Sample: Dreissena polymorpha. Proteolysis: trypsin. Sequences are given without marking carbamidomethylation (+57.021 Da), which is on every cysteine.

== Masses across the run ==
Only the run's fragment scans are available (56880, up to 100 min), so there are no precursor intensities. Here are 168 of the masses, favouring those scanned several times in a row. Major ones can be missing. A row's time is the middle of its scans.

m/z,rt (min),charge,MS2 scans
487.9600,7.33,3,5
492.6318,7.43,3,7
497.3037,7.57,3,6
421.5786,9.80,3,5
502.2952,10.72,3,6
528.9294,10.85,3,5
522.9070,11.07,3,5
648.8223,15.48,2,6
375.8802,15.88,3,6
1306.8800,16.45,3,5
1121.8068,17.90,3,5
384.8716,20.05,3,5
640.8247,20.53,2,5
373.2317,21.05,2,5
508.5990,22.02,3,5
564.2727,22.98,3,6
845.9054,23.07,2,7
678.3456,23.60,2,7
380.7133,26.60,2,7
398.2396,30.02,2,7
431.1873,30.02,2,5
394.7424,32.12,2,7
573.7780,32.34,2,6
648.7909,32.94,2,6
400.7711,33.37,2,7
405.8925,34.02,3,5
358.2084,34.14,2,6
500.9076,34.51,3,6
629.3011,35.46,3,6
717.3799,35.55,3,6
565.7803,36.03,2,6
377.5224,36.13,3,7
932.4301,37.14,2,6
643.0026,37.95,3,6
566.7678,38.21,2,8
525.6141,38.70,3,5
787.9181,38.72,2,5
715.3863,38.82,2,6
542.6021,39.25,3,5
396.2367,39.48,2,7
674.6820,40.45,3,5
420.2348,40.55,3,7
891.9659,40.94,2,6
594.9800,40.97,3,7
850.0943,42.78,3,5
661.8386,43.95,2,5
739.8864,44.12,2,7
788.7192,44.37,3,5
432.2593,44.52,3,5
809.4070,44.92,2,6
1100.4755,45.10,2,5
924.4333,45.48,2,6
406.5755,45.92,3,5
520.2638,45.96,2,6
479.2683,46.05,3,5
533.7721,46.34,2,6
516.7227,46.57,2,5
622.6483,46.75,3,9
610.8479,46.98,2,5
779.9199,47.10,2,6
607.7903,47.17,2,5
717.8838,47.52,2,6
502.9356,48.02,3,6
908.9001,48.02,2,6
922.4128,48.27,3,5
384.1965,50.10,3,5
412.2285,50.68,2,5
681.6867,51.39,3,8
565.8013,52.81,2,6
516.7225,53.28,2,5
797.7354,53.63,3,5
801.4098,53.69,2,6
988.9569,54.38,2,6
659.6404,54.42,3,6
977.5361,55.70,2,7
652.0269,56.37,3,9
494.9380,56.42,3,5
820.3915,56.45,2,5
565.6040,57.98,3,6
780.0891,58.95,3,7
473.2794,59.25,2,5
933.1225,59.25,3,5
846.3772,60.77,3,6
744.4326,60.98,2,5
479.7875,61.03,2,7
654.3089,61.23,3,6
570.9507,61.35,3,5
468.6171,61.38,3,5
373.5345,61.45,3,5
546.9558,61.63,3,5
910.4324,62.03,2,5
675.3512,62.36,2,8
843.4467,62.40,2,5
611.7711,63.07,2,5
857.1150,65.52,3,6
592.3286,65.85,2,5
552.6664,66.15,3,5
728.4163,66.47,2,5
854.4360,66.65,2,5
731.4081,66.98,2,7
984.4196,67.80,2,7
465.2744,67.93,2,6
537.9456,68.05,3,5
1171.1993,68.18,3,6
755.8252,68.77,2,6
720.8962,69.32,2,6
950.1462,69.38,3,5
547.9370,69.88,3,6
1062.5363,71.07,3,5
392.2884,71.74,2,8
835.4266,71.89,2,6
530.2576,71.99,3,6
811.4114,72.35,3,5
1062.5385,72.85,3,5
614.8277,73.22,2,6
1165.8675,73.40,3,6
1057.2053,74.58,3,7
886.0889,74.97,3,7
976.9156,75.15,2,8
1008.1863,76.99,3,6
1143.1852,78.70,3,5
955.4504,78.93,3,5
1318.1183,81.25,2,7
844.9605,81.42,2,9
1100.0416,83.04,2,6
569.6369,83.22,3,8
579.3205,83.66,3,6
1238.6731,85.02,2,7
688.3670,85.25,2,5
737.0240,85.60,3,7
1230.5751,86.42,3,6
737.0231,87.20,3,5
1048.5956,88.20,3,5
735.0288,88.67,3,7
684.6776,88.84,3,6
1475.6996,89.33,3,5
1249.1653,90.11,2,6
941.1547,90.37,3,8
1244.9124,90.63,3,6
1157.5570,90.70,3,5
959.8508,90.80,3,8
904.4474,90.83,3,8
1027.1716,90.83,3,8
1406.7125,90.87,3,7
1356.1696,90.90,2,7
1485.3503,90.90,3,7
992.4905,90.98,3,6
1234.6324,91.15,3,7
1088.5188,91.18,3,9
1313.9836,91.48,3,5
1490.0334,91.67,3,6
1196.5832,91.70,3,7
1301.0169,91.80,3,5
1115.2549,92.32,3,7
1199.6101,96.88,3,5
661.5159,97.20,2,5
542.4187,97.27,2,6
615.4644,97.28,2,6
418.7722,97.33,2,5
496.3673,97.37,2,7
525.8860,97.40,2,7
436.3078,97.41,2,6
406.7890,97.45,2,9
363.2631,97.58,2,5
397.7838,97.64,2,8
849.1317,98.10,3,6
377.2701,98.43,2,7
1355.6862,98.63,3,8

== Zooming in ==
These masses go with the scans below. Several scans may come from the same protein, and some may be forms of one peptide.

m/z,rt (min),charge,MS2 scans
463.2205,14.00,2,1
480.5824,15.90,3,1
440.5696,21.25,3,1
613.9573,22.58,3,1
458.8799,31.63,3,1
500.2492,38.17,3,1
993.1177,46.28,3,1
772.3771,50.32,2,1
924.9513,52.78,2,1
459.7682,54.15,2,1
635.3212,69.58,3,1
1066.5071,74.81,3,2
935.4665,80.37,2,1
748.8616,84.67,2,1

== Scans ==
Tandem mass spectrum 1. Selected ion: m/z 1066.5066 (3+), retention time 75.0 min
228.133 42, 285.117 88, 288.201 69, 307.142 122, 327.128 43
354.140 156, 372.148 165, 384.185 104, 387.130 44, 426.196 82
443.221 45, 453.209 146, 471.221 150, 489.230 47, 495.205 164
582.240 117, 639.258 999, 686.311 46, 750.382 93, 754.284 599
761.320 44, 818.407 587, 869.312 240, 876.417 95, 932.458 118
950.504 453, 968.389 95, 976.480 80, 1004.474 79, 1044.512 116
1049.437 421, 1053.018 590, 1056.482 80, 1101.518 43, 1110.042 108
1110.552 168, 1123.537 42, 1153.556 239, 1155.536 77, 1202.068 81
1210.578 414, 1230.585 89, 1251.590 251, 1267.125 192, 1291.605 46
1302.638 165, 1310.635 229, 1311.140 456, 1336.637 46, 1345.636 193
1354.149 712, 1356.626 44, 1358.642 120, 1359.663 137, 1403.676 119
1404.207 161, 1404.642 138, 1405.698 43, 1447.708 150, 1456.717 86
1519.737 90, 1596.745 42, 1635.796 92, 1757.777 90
Peak labels:
y26²⁺: 1354.15
y20²⁺: 1053.02
y15²⁺: 818.41
y25²⁺ M+1: 1311.14
y9: 950.50
y23²⁺: 1210.58
y12: 1251.59
y22²⁺: 1153.56
y25²⁺: 1310.64
y26-NH3²⁺: 1345.64
y24²⁺: 1267.13
y21²⁺ M+1: 1110.55
b5-H2O: 372.15
b6-H2O: 471.22
y27²⁺: 1403.68
y17²⁺: 932.46
y20-NH3²⁺: 1044.51
y21²⁺: 1110.04
y7: 750.38
y15: 1635.80
b4-H2O: 285.12
y23-NH3²⁺: 1202.07
y19²⁺: 1004.47
b6: 489.23
y21-NH3²⁺: 1101.52
int. LN: 228.13
Best candidate: SAGSSVSSLNSNPGSLDLRDGEDSLSGFINGR with an M+2 precursor
Confidence: 90%
Competing matches: none close
Source protein: Uncharacterized protein (DPMN_065357, A0A9D4CFM2)

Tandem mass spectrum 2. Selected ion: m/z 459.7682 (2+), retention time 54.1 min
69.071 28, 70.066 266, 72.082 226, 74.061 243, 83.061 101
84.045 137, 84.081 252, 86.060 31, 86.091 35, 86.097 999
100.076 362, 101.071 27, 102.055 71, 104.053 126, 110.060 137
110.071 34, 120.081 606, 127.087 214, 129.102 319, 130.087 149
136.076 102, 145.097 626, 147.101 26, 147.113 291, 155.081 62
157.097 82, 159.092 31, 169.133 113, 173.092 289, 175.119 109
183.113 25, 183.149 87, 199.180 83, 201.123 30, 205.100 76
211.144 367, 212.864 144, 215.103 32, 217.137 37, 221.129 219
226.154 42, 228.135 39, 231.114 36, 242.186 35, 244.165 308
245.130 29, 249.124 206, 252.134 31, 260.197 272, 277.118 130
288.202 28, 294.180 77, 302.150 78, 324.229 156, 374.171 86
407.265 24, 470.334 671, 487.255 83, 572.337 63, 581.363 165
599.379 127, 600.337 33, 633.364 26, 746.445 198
Peak labels:
L/I immonium: 86.10
y4: 470.33
a2: 145.10
F immonium: 120.08
int. PL: 211.14
y1-H2O: 129.10
y1: 147.11
b2: 173.09
y2: 260.20
P immonium: 70.07
K-NH3 immonium: 84.08
T immonium: 74.06
int. TF-CO: 221.13
int. TF: 249.12
y6: 746.45
y5-H2O: 581.36
int. PLI: 324.23
y1-NH3: 130.09
E-H2O immonium: 84.05
int. FE: 277.12
y5: 599.38
int. PL-CO: 183.15
int. FEP: 374.17
int. FEPL: 487.26
b3-H2O: 302.15
E immonium: 102.06
b2-H2O: 155.08
int. TF-H2O: 231.11
y2-H2O: 242.19
Best candidate: ATFEPLIK
Confidence: 85%
Competing matches: none close
Source protein: K Homology domain-containing protein (DPMN_174096, A0A9D4E5M6)

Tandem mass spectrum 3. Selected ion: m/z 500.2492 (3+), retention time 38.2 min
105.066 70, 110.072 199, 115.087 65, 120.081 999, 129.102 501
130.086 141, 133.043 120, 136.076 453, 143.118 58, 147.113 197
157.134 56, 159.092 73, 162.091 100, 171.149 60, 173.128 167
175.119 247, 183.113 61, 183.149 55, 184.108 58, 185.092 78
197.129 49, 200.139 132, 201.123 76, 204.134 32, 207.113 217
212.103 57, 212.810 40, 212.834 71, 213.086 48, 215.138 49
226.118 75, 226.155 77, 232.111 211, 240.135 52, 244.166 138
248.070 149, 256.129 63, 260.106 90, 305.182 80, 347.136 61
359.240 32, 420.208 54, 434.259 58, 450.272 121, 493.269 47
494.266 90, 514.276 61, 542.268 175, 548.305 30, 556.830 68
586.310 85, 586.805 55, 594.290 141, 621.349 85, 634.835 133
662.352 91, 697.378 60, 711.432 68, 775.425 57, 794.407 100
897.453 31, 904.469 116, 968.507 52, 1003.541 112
Peak labels:
b2-NH3²⁺: 120.08
y1-H2O: 129.10
Y immonium: 136.08
y1: 147.11
b5: 542.27
y5: 594.29
y1-NH3: 130.09
C(cam) immonium: 133.04
y7: 794.41
a5: 514.28
y4: 434.26
Best candidate: RVDNGYSLCSSLK
Confidence: 90%
Competing matches: none close
Source protein: Protein kinase C and casein kinase substrate in neurons protein 1 (DPMN_000931, A0A9D4MJ40)
Likely co-fragmented peptide: FSCVVEINKDTGK (3+, m/z 499.58): y2 204.13, y3 305.18, y4 420.21, y5 548.31, y7 775.43, y8 904.47, y9 1003.54

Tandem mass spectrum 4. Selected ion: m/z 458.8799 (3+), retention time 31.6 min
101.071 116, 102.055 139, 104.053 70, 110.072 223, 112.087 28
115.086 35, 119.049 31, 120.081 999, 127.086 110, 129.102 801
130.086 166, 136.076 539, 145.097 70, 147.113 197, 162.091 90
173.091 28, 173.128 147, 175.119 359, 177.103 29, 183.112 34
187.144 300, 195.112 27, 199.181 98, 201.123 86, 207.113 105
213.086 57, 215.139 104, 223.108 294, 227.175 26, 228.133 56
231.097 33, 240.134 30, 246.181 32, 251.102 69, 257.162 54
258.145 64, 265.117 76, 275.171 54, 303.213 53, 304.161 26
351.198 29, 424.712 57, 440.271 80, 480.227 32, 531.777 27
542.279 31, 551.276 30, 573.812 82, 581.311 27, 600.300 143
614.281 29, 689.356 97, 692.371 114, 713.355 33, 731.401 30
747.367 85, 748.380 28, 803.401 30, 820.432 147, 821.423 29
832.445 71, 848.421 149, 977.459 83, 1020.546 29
Peak labels:
F immonium: 120.08
Y immonium: 136.08
y1: 175.12
H immonium: 110.07
y6: 848.42
y4: 600.30
E immonium: 102.06
a2: 207.11
y5: 747.37
y7: 977.46
y3: 440.27
y6²⁺: 424.71
y2: 303.21
y7-H2O²⁺: 480.23
y9²⁺: 614.28
R-NH3 immonium: 112.09
Best candidate: FSYETFCHKR
Confidence: 99%
Competing matches: none close
Source protein: Aldehyde dehydrogenase (DPMN_011978, A0A9D4S0V5)

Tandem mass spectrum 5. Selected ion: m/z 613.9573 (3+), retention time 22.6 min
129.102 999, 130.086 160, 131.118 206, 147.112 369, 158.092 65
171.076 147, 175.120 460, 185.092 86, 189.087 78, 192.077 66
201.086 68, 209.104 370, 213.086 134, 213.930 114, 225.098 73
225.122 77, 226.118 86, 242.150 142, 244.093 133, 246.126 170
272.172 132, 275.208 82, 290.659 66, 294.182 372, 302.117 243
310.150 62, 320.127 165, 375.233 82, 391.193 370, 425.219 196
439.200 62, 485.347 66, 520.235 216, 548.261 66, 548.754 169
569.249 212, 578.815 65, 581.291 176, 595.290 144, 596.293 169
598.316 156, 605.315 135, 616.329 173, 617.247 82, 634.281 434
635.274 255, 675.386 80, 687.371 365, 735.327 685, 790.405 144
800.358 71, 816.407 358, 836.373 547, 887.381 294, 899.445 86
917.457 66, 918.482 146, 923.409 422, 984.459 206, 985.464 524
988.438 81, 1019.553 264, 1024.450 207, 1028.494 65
Peak labels:
y6: 735.33
y7: 836.37
y1: 175.12
y5: 634.28
y8: 923.41
y3: 391.19
b7: 687.37
b8: 816.41
y4: 520.24
y9: 1024.45
b6: 616.33
b6-H2O: 598.32
b12-NH3²⁺: 595.29
b9-H2O: 899.45
y5-NH3: 617.25
b9: 917.46
y1-NH3: 158.09
Best candidate: KLDASTAETSTTNESER
Confidence: 99%
Competing matches: none close
Source protein: Uncharacterized protein (DPMN_113837, A0A9D4QR66)
Likely co-fragmented peptide: AHTKDGLGFGPK (2+, m/z 614.33): y1 147.11, b2 209.10, b3 310.15, y7 675.39, y8 790.41, y10 1019.55

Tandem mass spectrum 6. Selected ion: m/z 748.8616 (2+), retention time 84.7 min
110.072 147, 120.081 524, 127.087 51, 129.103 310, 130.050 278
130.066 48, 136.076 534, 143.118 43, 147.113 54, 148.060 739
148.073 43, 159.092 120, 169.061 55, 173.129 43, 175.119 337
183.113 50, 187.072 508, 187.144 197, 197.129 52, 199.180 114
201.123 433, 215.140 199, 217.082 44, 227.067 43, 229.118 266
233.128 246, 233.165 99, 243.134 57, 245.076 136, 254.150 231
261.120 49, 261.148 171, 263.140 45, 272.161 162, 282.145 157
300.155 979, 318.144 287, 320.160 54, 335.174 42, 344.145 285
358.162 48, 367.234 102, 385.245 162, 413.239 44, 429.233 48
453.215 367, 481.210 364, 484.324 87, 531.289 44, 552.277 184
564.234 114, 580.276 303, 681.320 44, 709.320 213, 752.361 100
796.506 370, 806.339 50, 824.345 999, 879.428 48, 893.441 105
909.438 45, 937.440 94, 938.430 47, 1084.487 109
Peak labels:
b3: 300.16
y1: 148.06
Y immonium: 136.08
b2: 187.07
int. PYGY: 481.21
int. PYGYV: 580.28
int. PYG: 318.14
int. VED: 344.15
y1-H2O: 130.05
int. PYGYVE: 709.32
y2: 261.15
a4: 385.25
a3: 272.16
b3-H2O: 282.15
y9: 1084.49
b8: 893.44
y2-H2O: 243.13
b2-H2O: 169.06
int. GYV: 320.16
y3-H2O: 358.16
b4: 413.24
Best candidate: EGLIPYGYVEDIE
Confidence: 99%
Competing matches: none close
Source protein: Protein kinase C and casein kinase substrate in neurons protein 1 (DPMN_000931, A0A9D4MJ40)

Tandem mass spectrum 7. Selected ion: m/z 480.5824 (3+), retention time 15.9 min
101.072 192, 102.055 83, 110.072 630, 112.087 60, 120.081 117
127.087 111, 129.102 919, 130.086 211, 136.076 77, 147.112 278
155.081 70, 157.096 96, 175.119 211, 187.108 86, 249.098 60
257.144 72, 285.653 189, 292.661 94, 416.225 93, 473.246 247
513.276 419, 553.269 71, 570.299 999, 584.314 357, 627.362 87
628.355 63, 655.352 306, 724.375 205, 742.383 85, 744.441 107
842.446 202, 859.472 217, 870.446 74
Peak labels:
y6: 570.30
b4: 513.28
b5: 584.31
b6: 655.35
y5: 473.25
y1: 175.12
b7-H2O: 724.38
a8: 842.45
Q immonium: 101.07
y6²⁺: 285.65
b2-NH3²⁺: 127.09
b5²⁺: 292.66
y4: 416.23
b7: 742.38
E immonium: 102.06
b8: 870.45
b4²⁺: 257.14
y6-NH3: 553.27
int. PG: 155.08
R-NH3 immonium: 112.09
Best candidate: RLNEAASQPGPSGR
Confidence: 99%
Competing matches: none close
Source protein: K Homology domain-containing protein (DPMN_174096, A0A9D4E5M6)

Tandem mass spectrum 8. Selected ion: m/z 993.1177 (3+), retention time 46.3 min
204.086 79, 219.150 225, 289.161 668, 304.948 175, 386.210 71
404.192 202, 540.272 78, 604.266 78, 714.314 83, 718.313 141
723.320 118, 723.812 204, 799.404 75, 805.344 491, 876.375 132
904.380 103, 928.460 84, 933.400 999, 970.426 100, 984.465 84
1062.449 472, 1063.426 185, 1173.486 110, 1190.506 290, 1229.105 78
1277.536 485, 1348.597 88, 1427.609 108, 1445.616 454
Peak labels:
y9: 933.40
y2: 289.16
y7: 805.34
y12: 1277.54
y10: 1062.45
y14: 1445.62
y11: 1190.51
y3: 404.19
y6: 718.31
y8: 876.38
y14²⁺: 723.32
y11-NH3: 1173.49
y14-H2O: 1427.61
y13: 1348.60
y14-H2O²⁺: 714.31
y5: 604.27
b7-H2O: 540.27
Best candidate: GASLSAAANQQGASFGNPASQEGASNAEDNR
Confidence: 90%
Competing matches: none close
Source protein: K Homology domain-containing protein (DPMN_174096, A0A9D4E5M6)

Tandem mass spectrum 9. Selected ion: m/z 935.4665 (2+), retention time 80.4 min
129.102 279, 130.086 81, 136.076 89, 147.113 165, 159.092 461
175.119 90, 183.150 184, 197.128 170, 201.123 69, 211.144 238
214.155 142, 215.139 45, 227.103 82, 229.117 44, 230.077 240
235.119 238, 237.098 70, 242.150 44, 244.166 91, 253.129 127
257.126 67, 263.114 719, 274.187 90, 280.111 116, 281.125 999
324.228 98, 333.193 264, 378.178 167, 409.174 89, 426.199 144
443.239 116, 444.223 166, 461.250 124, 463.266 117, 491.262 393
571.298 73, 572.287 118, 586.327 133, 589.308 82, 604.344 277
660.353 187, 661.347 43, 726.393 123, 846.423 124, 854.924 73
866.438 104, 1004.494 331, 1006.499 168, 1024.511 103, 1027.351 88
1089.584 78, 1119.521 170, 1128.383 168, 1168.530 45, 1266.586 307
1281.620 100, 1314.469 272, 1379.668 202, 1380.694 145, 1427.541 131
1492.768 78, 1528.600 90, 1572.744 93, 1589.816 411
Peak labels:
b2: 281.13
b2-H2O: 263.11
W immonium: 159.09
y13: 1589.82
b4: 491.26
y8: 1004.49
y10: 1266.59
y1-H2O: 129.10
b5: 604.34
y2: 333.19
int. HP: 235.12
int. PL: 211.14
y11: 1379.67
y5: 660.35
int. PL-CO: 183.15
y9: 1119.52
b9-H2O: 1006.50
b3: 378.18
y3-NH3: 444.22
y1: 147.11
b5-H2O: 586.33
a2: 253.13
y6: 846.42
y3: 461.25
y4-NH3: 572.29
a4: 463.27
y3-H2O: 443.24
b7: 866.44
b9: 1024.51
b11: 1281.62
int. PLL: 324.23
y4: 589.31
y1-NH3: 130.09
y12: 1492.77
y4-H2O: 571.30
y14-H2O²⁺: 854.92
int. QQ: 257.13
Best candidate: [+42.0106]-THPLLFDGTWAQQWK
Confidence: 99%
Competing matches: none close
Source protein: Translation elongation factor EF1B beta/delta subunit guanine nucleotide exchange domain-containing protein (DPMN_124029, A0A9D4GVE3)

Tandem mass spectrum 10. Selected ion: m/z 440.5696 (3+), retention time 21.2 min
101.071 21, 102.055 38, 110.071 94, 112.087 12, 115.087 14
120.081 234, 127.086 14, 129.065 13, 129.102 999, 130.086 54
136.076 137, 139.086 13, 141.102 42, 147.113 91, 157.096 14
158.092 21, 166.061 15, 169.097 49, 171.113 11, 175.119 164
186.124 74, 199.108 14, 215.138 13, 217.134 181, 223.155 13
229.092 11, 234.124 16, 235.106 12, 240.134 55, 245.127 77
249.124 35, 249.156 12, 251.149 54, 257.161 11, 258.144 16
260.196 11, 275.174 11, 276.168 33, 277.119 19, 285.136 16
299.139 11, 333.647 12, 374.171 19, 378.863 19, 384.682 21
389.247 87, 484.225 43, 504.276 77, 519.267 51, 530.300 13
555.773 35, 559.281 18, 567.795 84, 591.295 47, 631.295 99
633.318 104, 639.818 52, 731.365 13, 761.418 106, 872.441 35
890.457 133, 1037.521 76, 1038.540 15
Peak labels:
F immonium: 120.08
y1: 175.12
y7: 890.46
y6: 761.42
y5: 633.32
y3: 389.25
y9²⁺: 567.80
y4: 504.28
y8: 1037.52
b2: 186.12
y8²⁺: 519.27
b2-NH3: 169.10
E immonium: 102.06
y7-H2O: 872.44
y2: 276.17
y1-NH3: 158.09
int. PFE: 374.17
y9³⁺: 378.86
b5: 559.28
R-NH3 immonium: 112.09
Best candidate: GKPFEKEDITR
Confidence: 99%
Competing matches: none close
Source protein: Uncharacterized protein (DPMN_113837, A0A9D4QR66)

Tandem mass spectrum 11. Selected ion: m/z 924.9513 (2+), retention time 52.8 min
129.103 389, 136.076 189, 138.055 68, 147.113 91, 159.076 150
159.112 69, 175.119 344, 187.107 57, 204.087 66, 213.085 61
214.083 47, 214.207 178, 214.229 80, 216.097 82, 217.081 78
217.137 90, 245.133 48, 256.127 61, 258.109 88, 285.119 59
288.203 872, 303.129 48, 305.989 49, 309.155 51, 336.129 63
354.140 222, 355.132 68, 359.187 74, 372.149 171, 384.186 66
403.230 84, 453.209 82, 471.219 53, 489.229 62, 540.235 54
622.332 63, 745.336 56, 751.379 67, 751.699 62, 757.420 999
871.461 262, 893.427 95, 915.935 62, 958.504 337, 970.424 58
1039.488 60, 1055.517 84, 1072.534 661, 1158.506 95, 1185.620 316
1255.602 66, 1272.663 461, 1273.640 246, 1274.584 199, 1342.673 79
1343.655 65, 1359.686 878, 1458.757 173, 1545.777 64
Peak labels:
y7: 757.42
y13: 1359.69
y2: 288.20
y10: 1072.53
y12: 1272.66
y1: 175.12
y9: 958.50
y11: 1185.62
y8: 871.46
y14: 1458.76
b5-H2O: 372.15
b2: 159.08
y3: 403.23
y10-NH3: 1055.52
b3: 216.10
int. SV-CO: 159.11
y15: 1545.78
b6: 489.23
precursor-NH3²⁺: 915.94
b4-H2O: 285.12
int. SV: 187.11
b6-H2O: 471.22
b4: 303.13
Best candidate: SAGSSVSSLNSNPGSLDLR with an M+1 precursor
Confidence: 90%
Competing matches: none close
Source protein: Uncharacterized protein (DPMN_065357, A0A9D4CFM2)

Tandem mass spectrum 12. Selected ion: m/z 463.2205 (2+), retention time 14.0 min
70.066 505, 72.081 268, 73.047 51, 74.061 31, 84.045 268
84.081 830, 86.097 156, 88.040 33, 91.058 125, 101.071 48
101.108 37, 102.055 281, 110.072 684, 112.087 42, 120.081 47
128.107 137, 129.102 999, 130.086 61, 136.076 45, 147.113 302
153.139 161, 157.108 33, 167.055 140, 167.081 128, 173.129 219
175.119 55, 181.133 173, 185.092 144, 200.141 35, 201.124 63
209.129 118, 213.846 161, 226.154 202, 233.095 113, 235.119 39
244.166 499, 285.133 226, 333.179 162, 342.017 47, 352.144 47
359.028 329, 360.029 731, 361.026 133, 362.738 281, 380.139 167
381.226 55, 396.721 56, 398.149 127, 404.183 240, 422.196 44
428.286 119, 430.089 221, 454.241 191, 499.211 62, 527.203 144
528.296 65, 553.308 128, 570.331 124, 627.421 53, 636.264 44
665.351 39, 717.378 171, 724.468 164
Peak labels: no assignments
Best candidate: unidentified

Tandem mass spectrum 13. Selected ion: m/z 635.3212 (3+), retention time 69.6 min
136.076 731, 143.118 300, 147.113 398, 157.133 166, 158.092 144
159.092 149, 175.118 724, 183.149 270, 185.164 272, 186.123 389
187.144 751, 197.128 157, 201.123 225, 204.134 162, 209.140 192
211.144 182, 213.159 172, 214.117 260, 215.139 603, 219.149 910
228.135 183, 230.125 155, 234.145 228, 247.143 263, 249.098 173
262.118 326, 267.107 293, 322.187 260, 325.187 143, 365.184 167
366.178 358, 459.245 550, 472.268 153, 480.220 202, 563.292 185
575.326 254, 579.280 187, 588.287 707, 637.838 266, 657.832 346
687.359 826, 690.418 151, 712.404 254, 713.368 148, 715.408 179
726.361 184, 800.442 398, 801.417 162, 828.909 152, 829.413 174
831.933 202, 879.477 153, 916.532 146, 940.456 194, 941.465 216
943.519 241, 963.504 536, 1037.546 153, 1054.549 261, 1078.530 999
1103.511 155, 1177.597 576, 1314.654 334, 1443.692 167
Peak labels:
y8: 1078.53
a2: 219.15
y5: 687.36
Y immonium: 136.08
y1: 175.12
y4: 588.29
y9: 1177.60
y3: 459.25
y7: 963.50
y6: 800.44
int. NV-CO: 186.12
int. VEH: 366.18
y10²⁺: 657.83
y10: 1314.65
int. FN: 262.12
int. EH: 267.11
int. LV-CO: 185.16
b2: 247.14
int. NV: 214.12
y2: 322.19
b8 M+1: 941.47
int. NVEH: 480.22
b8: 940.46
b6: 726.36
y13²⁺ M+1: 829.41
int. EH-H2O: 249.10
int. LV: 213.16
y11: 1443.69
b9: 1103.51
y3²⁺: 230.13
y13²⁺: 828.91
y1-NH3: 158.09
Best candidate: VFNVEHVDYLVEHFR with an M+1 precursor
Confidence: 99%
Competing matches: none close
Source protein: Uncharacterized protein (DPMN_113837, A0A9D4QR66)

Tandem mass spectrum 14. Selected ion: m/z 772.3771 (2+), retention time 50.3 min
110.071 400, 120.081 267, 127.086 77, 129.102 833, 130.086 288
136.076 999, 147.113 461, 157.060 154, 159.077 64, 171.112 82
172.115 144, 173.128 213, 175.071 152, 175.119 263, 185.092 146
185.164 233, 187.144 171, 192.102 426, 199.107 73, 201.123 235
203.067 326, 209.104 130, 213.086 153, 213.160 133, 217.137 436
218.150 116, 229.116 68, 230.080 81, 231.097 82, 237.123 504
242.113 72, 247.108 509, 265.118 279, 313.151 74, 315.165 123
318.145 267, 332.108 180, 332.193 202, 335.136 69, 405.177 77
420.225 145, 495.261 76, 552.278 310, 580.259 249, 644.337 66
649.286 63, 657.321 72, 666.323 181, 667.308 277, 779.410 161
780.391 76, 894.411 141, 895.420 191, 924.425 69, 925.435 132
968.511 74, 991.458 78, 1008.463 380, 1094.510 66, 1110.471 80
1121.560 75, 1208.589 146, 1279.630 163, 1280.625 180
Peak labels:
Y immonium: 136.08
y1-H2O: 129.10
b2-H2O: 247.11
a2: 237.12
y1: 147.11
y5: 552.28
y1-NH3: 130.09
b2: 265.12
b3-H2O: 318.15
y2-NH3: 201.12
y3: 332.19
y6: 666.32
y12 M+1: 1280.63
y12: 1279.63
y7: 779.41
y11: 1208.59
y3-NH3: 315.17
y2: 218.15
y9-NH3: 991.46
b4-H2O: 405.18
y4: 495.26
y10: 1121.56
int. NGY: 335.14
int. DL: 229.12
int. AS: 159.08
Best candidate: YTASLNDLNGYNAK
Confidence: 99%
Competing matches: none close
Source protein: Protein kinase C and casein kinase substrate in neurons protein 1 (DPMN_000931, A0A9D4MJ40)

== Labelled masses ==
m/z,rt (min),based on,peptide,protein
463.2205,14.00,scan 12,not assigned,-
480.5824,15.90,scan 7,RLNEAASQPGPSGR,K Homology domain-containing protein (A0A9D4E5M6)
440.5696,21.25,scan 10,GKPFEKEDITR,Uncharacterized protein (A0A9D4QR66)
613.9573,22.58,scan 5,KLDASTAETSTTNESER,Uncharacterized protein (A0A9D4QR66)
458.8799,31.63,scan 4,FSYETFCHKR,Aldehyde dehydrogenase (A0A9D4S0V5)
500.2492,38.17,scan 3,RVDNGYSLCSSLK,Protein kinase C and casein kinase substrate in neurons protein 1 (A0A9D4MJ40)
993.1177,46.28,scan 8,GASLSAAANQQGASFGNPASQEGASNAEDNR,K Homology domain-containing protein (A0A9D4E5M6)
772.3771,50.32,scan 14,YTASLNDLNGYNAK,Protein kinase C and casein kinase substrate in neurons protein 1 (A0A9D4MJ40)
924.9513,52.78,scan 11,SAGSSVSSLNSNPGSLDLR with an M+1 precursor,Uncharacterized protein (A0A9D4CFM2)
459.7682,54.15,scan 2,ATFEPLIK,K Homology domain-containing protein (A0A9D4E5M6)
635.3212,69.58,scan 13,VFNVEHVDYLVEHFR with an M+1 precursor,Uncharacterized protein (A0A9D4QR66)
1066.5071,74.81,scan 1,SAGSSVSSLNSNPGSLDLRDGEDSLSGFINGR with an M+2 precursor,Uncharacterized protein (A0A9D4CFM2)
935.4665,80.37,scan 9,[+42.0106]-THPLLFDGTWAQQWK,Translation elongation factor EF1B beta/delta subunit guanine nucleotide exchange domain-containing protein (A0A9D4GVE3)
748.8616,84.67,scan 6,EGLIPYGYVEDIE,Protein kinase C and casein kinase substrate in neurons protein 1 (A0A9D4MJ40)

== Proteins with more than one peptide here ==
- Scans 1 and 11: 2 peptides of Uncharacterized protein (DPMN_065357, A0A9D4CFM2). These scans cover residues 72-103 of its 171 residues.
- Scans 2, 7 and 8: 3 peptides of K Homology domain-containing protein (DPMN_174096, A0A9D4E5M6). These scans cover residues 301-331, 491-504 and 643-650 of its 694 residues.
- Scans 3, 6 and 14: 3 peptides of Protein kinase C and casein kinase substrate in neurons protein 1 (DPMN_000931, A0A9D4MJ40). These scans cover residues 54-66, 231-244 and 493-505 of its 505 residues.
- Scans 5, 10 and 13: 3 peptides of Uncharacterized protein (DPMN_113837, A0A9D4QR66). These scans cover residues 201-211, 224-240 and 605-619 of its 1027 residues.